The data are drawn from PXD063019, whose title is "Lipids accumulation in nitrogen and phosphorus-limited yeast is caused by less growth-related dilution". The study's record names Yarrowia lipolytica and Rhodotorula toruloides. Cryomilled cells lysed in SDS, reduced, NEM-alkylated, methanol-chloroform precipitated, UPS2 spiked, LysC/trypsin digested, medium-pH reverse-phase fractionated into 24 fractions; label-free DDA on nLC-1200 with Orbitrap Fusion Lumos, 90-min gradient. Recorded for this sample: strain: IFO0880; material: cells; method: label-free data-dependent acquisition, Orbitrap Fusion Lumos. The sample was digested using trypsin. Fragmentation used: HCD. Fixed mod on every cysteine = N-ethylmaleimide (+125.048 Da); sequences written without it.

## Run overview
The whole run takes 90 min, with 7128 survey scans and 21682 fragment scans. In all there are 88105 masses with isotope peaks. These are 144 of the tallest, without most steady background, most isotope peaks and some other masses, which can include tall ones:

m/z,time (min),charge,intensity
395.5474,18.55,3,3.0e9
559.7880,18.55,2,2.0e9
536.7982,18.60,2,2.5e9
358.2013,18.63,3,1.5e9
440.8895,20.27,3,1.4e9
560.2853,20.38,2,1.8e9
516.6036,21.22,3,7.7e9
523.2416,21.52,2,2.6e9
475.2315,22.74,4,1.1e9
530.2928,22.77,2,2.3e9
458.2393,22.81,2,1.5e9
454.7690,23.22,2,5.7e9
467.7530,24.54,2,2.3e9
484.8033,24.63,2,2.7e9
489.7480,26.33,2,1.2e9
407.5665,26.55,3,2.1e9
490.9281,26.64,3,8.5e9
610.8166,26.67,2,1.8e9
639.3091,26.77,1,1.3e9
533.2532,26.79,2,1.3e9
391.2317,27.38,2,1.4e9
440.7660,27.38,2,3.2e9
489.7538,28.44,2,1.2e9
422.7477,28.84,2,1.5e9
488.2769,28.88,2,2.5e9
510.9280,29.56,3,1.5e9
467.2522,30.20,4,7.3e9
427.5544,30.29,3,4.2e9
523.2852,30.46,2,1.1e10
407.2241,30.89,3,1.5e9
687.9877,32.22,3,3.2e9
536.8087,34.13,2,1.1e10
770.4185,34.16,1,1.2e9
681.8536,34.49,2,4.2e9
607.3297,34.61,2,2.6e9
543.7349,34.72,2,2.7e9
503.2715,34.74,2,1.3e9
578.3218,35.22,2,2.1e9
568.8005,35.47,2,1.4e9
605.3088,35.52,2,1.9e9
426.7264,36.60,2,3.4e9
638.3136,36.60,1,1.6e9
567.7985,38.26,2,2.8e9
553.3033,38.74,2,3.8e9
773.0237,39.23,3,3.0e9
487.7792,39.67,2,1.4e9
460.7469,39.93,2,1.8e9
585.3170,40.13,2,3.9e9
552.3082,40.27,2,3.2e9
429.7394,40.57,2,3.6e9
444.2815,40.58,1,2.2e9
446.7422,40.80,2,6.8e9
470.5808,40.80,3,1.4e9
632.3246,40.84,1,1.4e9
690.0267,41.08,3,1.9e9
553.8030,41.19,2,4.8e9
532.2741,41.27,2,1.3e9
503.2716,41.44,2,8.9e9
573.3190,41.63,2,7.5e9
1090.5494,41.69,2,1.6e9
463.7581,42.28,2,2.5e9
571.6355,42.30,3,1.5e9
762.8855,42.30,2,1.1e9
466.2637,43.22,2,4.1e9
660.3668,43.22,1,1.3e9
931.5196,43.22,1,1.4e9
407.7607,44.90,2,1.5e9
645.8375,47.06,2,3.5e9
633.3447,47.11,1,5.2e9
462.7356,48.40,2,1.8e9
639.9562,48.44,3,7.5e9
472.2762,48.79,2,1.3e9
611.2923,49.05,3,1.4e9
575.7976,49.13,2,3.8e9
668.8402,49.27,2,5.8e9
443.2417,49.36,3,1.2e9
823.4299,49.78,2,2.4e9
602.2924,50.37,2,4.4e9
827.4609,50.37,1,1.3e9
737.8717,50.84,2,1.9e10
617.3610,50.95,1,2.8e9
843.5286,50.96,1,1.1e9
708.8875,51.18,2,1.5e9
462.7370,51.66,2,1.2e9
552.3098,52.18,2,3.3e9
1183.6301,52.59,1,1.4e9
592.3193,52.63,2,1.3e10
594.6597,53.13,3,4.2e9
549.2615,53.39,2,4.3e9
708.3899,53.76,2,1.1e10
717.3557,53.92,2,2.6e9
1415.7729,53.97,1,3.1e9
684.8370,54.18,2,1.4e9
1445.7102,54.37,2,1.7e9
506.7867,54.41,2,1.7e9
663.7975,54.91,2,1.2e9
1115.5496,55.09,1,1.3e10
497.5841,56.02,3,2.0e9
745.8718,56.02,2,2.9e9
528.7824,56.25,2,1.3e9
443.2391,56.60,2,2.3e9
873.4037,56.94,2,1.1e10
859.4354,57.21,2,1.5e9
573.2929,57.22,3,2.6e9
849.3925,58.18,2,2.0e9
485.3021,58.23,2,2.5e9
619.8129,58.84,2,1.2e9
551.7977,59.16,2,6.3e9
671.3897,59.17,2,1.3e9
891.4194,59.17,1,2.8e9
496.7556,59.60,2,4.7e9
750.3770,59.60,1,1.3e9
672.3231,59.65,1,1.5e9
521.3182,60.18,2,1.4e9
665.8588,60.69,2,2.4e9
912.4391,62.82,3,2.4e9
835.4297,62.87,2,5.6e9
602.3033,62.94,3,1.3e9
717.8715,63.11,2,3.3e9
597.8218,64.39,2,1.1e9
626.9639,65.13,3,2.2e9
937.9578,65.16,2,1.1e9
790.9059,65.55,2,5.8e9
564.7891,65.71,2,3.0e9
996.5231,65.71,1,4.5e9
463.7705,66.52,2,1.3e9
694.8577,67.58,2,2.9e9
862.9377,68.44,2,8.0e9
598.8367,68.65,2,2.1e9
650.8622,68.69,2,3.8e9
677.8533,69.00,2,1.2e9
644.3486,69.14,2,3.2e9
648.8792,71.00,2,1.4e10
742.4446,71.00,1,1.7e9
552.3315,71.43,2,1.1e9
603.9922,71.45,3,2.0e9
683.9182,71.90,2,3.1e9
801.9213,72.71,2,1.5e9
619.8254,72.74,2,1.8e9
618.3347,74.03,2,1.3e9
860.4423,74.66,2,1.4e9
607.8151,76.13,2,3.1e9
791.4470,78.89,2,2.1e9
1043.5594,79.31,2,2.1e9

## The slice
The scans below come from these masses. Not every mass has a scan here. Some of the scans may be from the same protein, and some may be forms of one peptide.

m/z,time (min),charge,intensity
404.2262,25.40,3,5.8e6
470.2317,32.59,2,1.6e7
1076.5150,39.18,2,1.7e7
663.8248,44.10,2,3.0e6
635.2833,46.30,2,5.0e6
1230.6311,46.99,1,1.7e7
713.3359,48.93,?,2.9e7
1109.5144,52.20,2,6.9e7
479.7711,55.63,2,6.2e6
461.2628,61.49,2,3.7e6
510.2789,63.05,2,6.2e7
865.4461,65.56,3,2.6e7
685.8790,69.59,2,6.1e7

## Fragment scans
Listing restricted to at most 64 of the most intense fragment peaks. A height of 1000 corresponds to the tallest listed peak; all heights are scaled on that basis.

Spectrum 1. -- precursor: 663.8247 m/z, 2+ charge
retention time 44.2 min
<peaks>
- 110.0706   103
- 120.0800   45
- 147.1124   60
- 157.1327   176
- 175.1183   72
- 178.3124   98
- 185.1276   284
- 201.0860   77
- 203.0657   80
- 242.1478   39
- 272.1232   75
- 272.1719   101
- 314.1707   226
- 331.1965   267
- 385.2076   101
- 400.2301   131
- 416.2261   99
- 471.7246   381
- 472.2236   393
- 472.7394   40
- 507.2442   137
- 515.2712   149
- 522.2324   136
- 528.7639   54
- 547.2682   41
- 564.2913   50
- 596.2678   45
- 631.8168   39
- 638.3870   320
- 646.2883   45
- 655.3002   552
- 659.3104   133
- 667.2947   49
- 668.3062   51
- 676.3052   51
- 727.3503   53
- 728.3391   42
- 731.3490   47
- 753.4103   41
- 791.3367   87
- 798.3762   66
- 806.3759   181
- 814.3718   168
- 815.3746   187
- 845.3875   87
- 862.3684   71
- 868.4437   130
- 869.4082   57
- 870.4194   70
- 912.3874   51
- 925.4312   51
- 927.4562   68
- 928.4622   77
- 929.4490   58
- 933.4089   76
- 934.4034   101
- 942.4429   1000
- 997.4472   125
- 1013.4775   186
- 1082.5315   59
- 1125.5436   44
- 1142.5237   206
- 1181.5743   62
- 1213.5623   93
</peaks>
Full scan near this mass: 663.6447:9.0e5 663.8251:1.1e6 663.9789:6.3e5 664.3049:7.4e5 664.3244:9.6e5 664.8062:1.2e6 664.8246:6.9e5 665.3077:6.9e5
Fragment assignments: 942.4429 y8, 472.2236 y8++ 13C, 471.7246 y8++, 185.1276 b2, 314.1707 b3, 1142.5237 y10, 1013.4775 y9, 157.1327 a2, 515.2712 y4, 507.2442 y9++, 385.2076 b4, 272.1719 y2, 1213.5623 y11, 845.3875 y7, 201.0860 internal AE, 272.1232 internal AEA, 175.1183 y1, 869.4082 b9, 731.3490 y6
Best candidate: IAEAPNTDGWPR (very strong)

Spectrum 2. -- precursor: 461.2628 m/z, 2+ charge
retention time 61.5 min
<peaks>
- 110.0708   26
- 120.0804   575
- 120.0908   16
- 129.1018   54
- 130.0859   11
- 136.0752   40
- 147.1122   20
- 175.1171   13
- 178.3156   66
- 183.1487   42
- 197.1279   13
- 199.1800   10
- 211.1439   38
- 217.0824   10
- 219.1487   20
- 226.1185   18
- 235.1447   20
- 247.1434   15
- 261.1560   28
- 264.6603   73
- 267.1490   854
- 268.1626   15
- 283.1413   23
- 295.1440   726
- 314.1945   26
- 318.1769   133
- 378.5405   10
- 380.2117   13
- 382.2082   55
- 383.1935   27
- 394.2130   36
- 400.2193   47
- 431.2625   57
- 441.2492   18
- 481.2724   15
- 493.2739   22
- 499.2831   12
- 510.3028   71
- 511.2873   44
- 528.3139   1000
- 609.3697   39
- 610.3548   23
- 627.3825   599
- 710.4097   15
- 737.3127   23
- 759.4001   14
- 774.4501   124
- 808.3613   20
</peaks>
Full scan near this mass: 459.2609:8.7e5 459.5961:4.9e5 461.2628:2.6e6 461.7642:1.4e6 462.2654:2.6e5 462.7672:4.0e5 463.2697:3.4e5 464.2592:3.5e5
Fragment assignments: 528.3139 y5, 267.1490 a2, 295.1440 b2, 627.3825 y6, 120.0804 immonium F, 318.1769 y3, 774.4501 y7, 264.6603 y5++, 431.2625 y4, 382.2082 internal PLGN, 129.1018 y1-H2O, 511.2873 y5-NH3, 183.1487 internal PL-CO, 211.1439 internal PL, 394.2130 b3, 261.1560 y2, 314.1945 y6++, 610.3548 y6-NH3, 147.1122 y1, 219.1487 internal FV-CO, 247.1434 internal FV, 197.1279 internal VP, 130.0859 y1-NH3
Best candidate: FFVPLGNK (very strong)

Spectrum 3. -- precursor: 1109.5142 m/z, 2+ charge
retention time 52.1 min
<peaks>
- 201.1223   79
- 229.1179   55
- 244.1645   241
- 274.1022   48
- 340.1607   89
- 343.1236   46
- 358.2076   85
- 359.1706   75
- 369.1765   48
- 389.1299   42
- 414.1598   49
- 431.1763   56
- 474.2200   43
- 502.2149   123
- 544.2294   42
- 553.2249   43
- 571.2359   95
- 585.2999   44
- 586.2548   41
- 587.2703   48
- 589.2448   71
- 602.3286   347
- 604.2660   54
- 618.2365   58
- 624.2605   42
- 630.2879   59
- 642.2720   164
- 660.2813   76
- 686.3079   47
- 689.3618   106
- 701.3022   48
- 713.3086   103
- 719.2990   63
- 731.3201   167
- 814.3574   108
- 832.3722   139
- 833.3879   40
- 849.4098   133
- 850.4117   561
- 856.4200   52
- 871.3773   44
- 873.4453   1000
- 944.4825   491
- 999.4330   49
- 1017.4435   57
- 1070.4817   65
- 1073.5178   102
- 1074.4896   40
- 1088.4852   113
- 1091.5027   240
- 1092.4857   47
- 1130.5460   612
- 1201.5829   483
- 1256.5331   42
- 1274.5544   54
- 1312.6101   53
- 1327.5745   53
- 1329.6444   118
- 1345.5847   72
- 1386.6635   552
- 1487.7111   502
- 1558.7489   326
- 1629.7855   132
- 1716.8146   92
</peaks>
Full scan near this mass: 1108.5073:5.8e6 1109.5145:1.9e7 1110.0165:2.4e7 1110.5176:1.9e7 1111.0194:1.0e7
Fragment assignments: 873.4453 y8, 1130.5460 y11, 1386.6635 y14, 1487.7111 y15, 944.4825 y9, 1201.5829 y12, 602.3286 y5, 1558.7489 y16, 244.1645 y2, 731.3201 b8, 642.2720 b7-H2O, 832.3722 b9, 1629.7855 y17, 502.2149 b5, 1329.6444 y13, 1088.4852 b12, 814.3574 b9-H2O, 689.3618 y6, 713.3086 b8-H2O, 1073.5178 y10, 571.2359 b6-H2O, 1716.8146 y18, 358.2076 y3, 201.1223 a2, 660.2813 b7, 359.1706 internal PFN, 1345.5847 b15, 589.2448 b6, 1070.4817 b12-H2O, 630.2879 internal PSSPFN, 1017.4435 b11, 431.1763 b4, 229.1179 b2, 1274.5544 b14, 1327.5745 b15-H2O, 1312.6101 y13-NH3, 856.4200 y8-NH3, 999.4330 b11-H2O, 274.1022 internal SDA, 369.1765 internal PSSP, 585.2999 y5-NH3, 871.3773 b10-H2O, 474.2200 a5, 1256.5331 b14-H2O
Best candidate: DISDASAATGQAGEAPSSPFNPK (very strong)

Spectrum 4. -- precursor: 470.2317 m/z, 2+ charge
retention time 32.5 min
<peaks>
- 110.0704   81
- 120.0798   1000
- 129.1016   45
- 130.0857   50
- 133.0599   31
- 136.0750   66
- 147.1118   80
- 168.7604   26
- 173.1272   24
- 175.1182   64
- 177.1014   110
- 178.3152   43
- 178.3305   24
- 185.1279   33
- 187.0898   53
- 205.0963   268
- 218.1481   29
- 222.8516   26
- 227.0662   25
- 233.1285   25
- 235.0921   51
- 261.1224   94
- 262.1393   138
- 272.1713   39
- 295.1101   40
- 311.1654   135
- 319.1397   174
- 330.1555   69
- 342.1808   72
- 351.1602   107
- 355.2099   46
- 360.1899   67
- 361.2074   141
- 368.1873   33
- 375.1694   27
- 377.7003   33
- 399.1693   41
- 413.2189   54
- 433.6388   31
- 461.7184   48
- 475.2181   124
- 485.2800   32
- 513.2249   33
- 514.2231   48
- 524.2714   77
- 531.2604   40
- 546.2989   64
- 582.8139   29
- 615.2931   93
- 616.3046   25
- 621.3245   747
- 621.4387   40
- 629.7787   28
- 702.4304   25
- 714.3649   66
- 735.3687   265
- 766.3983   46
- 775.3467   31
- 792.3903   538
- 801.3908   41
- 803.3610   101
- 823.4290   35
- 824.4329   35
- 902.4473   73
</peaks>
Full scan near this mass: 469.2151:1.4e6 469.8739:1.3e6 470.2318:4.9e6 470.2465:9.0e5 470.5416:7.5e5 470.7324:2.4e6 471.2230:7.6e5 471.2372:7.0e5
Fragment assignments: 120.0798 immonium F, 621.3245 y5, 792.3903 y7, 205.0963 b2, 735.3687 y6, 319.1397 b3, 361.2074 y3, 262.1393 y2, 311.1654 y5++, 475.2181 internal PYVD, 177.1014 a2, 261.1224 internal PY, 147.1118 y1, 524.2714 y4, 360.1899 internal PYV, 136.0750 immonium Y, 130.0857 y1-NH3, 461.7184 precursor-NH3++, 129.1016 y1-H2O, 399.1693 b4-NH3, 368.1873 y6++, 775.3467 b7-H2O, 233.1285 internal PY-CO
Best candidate: FGNPYVDK (very strong)

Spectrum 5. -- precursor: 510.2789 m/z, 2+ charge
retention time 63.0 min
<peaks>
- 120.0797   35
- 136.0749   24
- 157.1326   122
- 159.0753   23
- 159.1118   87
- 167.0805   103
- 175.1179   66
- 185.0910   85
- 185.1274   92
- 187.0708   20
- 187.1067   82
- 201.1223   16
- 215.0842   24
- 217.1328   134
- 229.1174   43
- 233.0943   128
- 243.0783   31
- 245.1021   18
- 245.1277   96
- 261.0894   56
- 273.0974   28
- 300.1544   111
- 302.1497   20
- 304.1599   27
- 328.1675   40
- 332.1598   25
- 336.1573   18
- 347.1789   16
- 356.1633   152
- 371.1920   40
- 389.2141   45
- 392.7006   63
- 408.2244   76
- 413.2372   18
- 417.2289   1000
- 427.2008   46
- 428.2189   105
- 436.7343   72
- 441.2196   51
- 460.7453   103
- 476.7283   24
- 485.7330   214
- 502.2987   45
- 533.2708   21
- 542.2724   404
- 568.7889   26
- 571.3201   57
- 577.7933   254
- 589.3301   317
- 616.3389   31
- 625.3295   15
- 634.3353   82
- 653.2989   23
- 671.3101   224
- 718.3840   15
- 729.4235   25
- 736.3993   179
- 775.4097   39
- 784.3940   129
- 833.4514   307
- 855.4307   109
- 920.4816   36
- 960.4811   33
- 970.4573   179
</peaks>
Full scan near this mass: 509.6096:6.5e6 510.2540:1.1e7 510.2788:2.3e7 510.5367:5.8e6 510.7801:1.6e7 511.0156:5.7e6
Fragment assignments: 417.2289 y7++, 589.3301 y5, 833.4514 y7, 736.3993 y6, 217.1328 internal PF-CO, 460.7453 y8++, 167.0805 internal SP-H2O, 245.1277 internal PF, 159.1118 a2, 185.0910 internal SP, 187.1067 b2, 408.2244 y7-H2O++, 175.1179 y1, 571.3201 y5-H2O, 389.2141 y3, 502.2987 y4, 920.4816 y8, 120.0797 immonium F, 332.1598 internal SPF, 201.1223 internal SL, 718.3840 y6-H2O
Best candidate: VSPFSLVDR (very strong)

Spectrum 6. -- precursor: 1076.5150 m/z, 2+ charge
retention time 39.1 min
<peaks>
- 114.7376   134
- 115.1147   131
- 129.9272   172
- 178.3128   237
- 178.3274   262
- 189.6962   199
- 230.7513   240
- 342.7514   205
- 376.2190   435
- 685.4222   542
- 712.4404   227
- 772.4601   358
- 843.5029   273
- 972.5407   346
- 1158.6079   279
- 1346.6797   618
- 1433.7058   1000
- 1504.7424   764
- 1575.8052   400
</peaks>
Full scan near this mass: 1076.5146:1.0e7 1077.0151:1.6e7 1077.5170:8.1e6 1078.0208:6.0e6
Fragment assignments: 1433.7058 y15, 1504.7424 y16, 1346.6797 y14, 685.4222 y7, 376.2190 y4, 1575.8052 y17, 772.4601 y8, 972.5407 y10, 1158.6079 y12, 843.5029 y9
Best candidate: AETSSTAASSTDAEASPVIAASK (strong)

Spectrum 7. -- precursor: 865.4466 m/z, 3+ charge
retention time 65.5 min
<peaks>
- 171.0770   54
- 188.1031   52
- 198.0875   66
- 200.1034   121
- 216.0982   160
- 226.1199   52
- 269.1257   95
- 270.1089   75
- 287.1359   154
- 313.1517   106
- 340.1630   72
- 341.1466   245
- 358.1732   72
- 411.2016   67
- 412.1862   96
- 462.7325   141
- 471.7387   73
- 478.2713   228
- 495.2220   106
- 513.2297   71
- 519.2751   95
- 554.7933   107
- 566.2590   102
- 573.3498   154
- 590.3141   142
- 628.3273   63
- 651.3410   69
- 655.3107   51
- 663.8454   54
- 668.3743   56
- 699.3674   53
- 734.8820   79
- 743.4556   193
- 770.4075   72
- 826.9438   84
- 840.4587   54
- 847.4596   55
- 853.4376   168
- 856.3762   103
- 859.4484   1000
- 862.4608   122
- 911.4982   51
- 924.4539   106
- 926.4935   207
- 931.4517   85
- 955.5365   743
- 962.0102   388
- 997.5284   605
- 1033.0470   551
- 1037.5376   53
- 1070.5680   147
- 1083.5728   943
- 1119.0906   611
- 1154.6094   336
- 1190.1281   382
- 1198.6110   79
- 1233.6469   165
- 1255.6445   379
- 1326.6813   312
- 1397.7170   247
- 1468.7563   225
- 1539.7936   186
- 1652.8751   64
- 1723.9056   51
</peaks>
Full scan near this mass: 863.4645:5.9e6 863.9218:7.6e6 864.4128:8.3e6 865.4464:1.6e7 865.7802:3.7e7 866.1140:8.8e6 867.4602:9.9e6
Fragment assignments: 859.4484 precursor-H2O+++, 1083.5728 y23++, 955.5365 y9, 1119.0906 y24++, 997.5284 y21++, 1033.0470 y22++, 962.0102 y20++, 1190.1281 y26++, 1255.6445 y12, 1154.6094 y25++, 1326.6813 y13, 1397.7170 y14, 341.1466 b4-NH3, 478.2713 y9++, 1468.7563 y15, 926.4935 y19++, 743.4556 y7, 1539.7936 y16, 1233.6469 y27++, 216.0982 b2, 287.1359 b3, 573.3498 y5, 1070.5680 y10, 862.4608 y18++, 200.1034 internal AQ, 924.4539 b11-H2O, 412.1862 b5-NH3, 269.1257 b3-H2O, 826.9438 y17++, 734.8820 y15++, 270.1089 b3-NH3, 770.4075 y16++, 358.1732 b4, 340.1630 b4-H2O, 513.2297 b6-NH3, 411.2016 b5-H2O, 198.0875 b2-H2O, 1652.8751 y17, 628.3273 y12++, 663.8454 y13++, 1037.5376 b12-H2O, 699.3674 y14++, 188.1031 a2, 1723.9056 y18, 655.3107 b8-NH3
Best candidate: QSAAATAAAQALAAAAGQDPDAVGVNRK (very strong)

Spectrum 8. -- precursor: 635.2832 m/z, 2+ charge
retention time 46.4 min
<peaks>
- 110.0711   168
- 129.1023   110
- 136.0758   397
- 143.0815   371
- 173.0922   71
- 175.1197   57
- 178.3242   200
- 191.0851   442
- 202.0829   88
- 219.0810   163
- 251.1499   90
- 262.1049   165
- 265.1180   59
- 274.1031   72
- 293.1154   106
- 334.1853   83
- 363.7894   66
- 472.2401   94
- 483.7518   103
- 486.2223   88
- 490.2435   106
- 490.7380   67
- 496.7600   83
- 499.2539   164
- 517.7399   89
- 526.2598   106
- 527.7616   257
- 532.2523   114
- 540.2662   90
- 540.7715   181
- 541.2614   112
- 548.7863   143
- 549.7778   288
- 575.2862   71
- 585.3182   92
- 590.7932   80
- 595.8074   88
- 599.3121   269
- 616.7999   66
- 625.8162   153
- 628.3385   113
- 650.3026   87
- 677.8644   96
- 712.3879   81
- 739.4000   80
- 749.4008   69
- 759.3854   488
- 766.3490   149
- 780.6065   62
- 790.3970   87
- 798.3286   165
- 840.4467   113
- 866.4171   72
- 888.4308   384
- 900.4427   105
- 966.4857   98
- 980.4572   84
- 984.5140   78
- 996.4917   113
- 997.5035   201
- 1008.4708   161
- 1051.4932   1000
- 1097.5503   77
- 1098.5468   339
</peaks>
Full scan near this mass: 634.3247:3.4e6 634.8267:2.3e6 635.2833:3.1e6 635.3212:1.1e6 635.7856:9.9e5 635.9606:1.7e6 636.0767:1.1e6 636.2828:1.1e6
Fragment assignments: 1051.4932 y8, 759.3854 y6, 191.0851 a2, 136.0758 immonium Y, 888.4308 y7, 798.3286 b6, 262.1049 y2, 219.0810 b2, 1008.4708 b8, 628.3385 y5, 472.2401 y4, 517.7399 y8-NH3++
Best candidate: SMYEMRPINE (very strong)

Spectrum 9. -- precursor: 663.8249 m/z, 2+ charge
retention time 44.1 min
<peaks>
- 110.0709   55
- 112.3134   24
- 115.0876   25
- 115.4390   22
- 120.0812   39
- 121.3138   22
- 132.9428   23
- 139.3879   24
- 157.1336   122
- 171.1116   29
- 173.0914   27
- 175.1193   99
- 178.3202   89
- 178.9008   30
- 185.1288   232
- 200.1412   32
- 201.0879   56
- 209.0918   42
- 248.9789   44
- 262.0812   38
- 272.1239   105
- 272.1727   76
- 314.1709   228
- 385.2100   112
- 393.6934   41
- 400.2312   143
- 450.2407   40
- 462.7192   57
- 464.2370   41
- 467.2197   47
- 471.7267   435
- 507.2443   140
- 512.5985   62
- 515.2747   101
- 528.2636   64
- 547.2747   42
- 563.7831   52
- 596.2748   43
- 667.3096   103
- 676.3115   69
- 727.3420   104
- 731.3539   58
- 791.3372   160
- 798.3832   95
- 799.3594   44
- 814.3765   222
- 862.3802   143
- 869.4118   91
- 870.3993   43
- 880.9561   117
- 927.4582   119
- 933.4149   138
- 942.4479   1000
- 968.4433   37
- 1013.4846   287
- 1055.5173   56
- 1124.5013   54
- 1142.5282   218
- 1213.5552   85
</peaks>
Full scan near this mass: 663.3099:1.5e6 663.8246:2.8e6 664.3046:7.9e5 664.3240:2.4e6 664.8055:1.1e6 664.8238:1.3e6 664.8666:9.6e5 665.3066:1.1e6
Same precursor as scan 1 and at about the same time. The peaks in common include that scan's y4, y6, y8, y8++, y9, y9++, y10 and y11.
Fragment assignments: 942.4479 y8, 471.7267 y8++, 1013.4846 y9, 185.1288 b2, 314.1709 b3, 1142.5282 y10, 507.2443 y9++, 157.1336 a2, 385.2100 b4, 272.1239 internal AEA, 515.2747 y4, 175.1193 y1, 869.4118 b9, 1213.5552 y11, 272.1727 y2, 731.3539 y6, 462.7192 y8-H2O++, 201.0879 internal AE, 173.0914 internal AE-CO
Best candidate: IAEAPNTDGWPR (very strong)

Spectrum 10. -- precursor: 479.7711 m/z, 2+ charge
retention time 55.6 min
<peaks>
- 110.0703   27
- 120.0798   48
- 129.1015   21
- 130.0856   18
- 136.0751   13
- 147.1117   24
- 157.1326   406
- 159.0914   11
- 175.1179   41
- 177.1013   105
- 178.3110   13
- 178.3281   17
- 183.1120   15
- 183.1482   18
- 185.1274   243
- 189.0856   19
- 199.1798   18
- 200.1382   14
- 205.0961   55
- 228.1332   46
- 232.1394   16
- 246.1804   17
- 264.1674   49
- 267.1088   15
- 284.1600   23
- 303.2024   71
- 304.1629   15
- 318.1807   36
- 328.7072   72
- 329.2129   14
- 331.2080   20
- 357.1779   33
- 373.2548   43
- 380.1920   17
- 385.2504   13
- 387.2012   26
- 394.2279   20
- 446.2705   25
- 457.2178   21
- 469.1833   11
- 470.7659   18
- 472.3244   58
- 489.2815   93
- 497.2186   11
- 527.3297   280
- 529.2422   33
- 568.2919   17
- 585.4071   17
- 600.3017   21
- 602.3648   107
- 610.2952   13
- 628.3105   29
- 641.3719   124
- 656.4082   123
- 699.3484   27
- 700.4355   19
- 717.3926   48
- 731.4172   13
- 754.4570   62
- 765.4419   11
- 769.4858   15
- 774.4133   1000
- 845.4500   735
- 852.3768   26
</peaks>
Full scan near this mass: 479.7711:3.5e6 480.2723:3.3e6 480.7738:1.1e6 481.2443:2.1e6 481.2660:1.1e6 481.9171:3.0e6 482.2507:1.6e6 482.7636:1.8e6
Fragment assignments: 774.4133 y7, 845.4500 y8, 157.1326 a2, 185.1274 b2, 602.3648 y5, 489.2815 y4, 303.2024 y3, 717.3926 y6, 357.1779 b4, 147.1117 y1, 129.1015 y1-H2O, 470.7659 precursor-H2O++, 130.0856 y1-NH3, 246.1804 y2, 159.0914 immonium W
Best candidate: LAGDIWGVK (very strong)

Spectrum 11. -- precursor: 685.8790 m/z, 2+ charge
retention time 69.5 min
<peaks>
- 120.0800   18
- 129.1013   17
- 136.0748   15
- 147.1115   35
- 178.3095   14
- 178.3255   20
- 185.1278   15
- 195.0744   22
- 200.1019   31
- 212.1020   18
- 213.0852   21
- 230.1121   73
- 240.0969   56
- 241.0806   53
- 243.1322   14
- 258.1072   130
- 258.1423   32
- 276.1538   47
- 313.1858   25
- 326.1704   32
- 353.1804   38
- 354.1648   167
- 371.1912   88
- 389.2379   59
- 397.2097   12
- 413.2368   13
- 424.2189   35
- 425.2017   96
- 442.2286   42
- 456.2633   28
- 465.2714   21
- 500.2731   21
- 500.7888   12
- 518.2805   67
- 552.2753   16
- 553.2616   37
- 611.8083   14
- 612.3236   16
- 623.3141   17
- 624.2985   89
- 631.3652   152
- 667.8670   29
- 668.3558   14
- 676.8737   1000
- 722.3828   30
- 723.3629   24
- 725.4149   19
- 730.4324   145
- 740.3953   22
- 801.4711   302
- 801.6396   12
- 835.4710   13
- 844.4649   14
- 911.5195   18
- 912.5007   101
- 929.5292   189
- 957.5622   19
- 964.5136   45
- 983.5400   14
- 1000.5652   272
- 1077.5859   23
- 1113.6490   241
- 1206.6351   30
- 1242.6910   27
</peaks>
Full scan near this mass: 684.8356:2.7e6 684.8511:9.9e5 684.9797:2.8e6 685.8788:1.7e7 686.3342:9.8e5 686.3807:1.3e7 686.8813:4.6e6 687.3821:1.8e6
Fragment assignments: 676.8737 precursor-H2O++, 801.4711 y7, 1000.5652 y9, 1113.6490 y10, 929.5292 y8, 354.1648 b3-NH3, 631.3652 y5, 730.4324 y6, 258.1072 b2, 912.5007 y8-NH3, 425.2017 b4-NH3, 624.2985 b6-NH3, 371.1912 b3, 230.1121 a2, 518.2805 y4, 389.2379 y3, 240.0969 b2-H2O, 241.0806 b2-NH3, 276.1538 y2, 964.5136 b9-H2O, 442.2286 b4, 353.1804 b3-H2O, 553.2616 b5-NH3, 424.2189 b4-H2O, 147.1115 y1, 258.1423 y2-H2O, 200.1019 internal AQ, 1206.6351 b11-H2O, 722.3828 b7-H2O, 456.2633 y8-H2O++, 1242.6910 y11, 313.1858 internal LAQ, 723.3629 b7-NH3, 1077.5859 b10-H2O, 740.3953 b7, 500.2731 y4-H2O, 465.2714 y8++, 911.5195 y8-H2O, 623.3141 b6-H2O, 129.1013 y1-H2O, 552.2753 b5-H2O, 185.1278 internal LA, 243.1322 internal EL, 983.5400 y9-NH3, 413.2368 internal AVLE, 835.4710 b8-H2O, 500.7888 y9++
Best candidate: QELAQAVLELEK (very strong)

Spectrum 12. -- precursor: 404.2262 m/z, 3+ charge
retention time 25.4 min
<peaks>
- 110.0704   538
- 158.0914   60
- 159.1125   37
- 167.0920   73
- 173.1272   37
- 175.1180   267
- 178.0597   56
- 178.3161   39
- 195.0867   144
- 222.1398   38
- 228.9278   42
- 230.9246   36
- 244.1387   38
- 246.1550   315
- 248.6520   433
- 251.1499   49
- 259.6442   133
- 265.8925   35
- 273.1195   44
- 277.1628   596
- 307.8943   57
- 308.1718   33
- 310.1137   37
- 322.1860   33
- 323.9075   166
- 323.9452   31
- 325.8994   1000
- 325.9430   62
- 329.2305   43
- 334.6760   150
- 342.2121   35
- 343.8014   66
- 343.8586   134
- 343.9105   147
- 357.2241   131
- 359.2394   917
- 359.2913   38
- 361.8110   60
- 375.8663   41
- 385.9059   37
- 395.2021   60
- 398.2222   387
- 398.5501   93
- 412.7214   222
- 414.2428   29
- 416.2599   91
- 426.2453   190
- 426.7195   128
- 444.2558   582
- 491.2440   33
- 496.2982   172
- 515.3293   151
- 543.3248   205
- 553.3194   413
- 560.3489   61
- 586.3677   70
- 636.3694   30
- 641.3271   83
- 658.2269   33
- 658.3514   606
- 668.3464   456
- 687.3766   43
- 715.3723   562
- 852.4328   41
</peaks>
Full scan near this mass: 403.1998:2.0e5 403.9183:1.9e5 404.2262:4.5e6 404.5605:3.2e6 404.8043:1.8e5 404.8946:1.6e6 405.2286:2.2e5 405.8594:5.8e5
Fragment assignments: 359.2394 y3, 658.3514 b6, 277.1628 y5++, 444.2558 b4, 715.3723 b7, 110.0704 immonium H, 668.3464 y6, 248.6520 y4++, 553.3194 y5, 398.2222 precursor-H2O+++, 246.1550 y2, 175.1180 y1, 543.3248 b5, 426.2453 b4-H2O, 496.2982 y4, 515.3293 a5, 334.6760 y6++, 195.0867 internal GH, 357.2241 b3, 426.7195 b8++, 398.5501 precursor-NH3+++, 416.2599 a4, 641.3271 b6-NH3, 167.0920 internal GH-CO, 158.0914 y1-NH3, 251.1499 internal HL, 329.2305 a3, 687.3766 a7, 852.4328 b8, 244.1387 b2, 310.1137 internal DGH, 342.2121 y3-NH3, 308.1718 internal GHL, 322.1860 internal HLA
Best candidate: RSLSVDGHLAR (very strong)

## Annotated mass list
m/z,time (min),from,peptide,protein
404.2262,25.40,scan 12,RSLSVDGHLAR,BY PROTMAP: gi|472586719|gb|EMS24238.1| regulatory subunit for Cdc7p protein kinase [Rhodosporidium toruloides NP11] gi|647398132|emb|CDR41759.1| RHTO0S06e05710g1_1 [Rhodosporidium toruloides] (A0A0K3C8N5)
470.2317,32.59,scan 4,FGNPYVDK,BY PROTMAP: gi|472586719|gb|EMS24238.1| regulatory subunit for Cdc7p protein kinase [Rhodosporidium toruloides NP11] gi|647398132|emb|CDR41759.1| RHTO0S06e05710g1_1 [Rhodosporidium toruloides] (A0A0K3C8N5)
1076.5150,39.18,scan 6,AETSSTAASSTDAEASPVIAASK,tRNA pseudouridine synthase 1 (A0A0K3CKG4)
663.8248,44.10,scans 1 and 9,IAEAPNTDGWPR,Uncharacterized protein (A0A2T0A677)
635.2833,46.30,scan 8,SMYEMRPINE,glutamate--tRNA ligase (A0A0K3CNL8)
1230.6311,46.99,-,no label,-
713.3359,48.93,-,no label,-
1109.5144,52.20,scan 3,DISDASAATGQAGEAPSSPFNPK,tRNA pseudouridine synthase 1 (A0A0K3CKG4)
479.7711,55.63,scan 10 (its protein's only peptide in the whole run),LAGDIWGVK,ATP-dependent DNA helicase (A0A0K3CAR9) (rests on one peptide)
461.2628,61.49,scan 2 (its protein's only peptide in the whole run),FFVPLGNK,BY PROTMAP: gi|647397673|emb|CDR40909.1| RHTO0S05e08636g1_1 [Rhodosporidium toruloides] (A0A0K3CNC3) (rests on one peptide)
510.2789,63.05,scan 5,VSPFSLVDR,Uncharacterized protein (A0A2T0A677)
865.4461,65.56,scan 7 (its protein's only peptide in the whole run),QSAAATAAAQALAAAAGQDPDAVGVNRK,IPT/TIG domain-containing protein (A0A0K3CN29) (rests on one peptide)
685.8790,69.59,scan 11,QELAQAVLELEK,Uncharacterized protein (A0A2T0A677)

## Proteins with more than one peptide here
- Scans 1, 5, 9 and 11: 3 peptides of Uncharacterized protein (AAT19DRAFT_16243, A0A2T0A677). These scans cover residues 163-174, 219-230 and 466-474 of its 580 residues.
- Scans 3 and 6: 2 peptides of tRNA pseudouridine synthase 1 (FGENESH: predicted gene_9.132, A0A0K3CKG4). These scans cover residues 40-62 and 298-320 of its 594 residues.
- Scans 4 and 12: 2 peptides of BY PROTMAP: gi|472586719|gb|EMS24238.1| regulatory subunit for Cdc7p protein kinase [Rhodosporidium toruloides NP11] gi|647398132|emb|CDR41759.1| RHTO0S06e05710g1_1 [Rhodosporidium toruloides] (FGENESH: predicted gene_3.411, A0A0K3C8N5). These scans cover residues 506-513 and 569-579 of its 719 residues.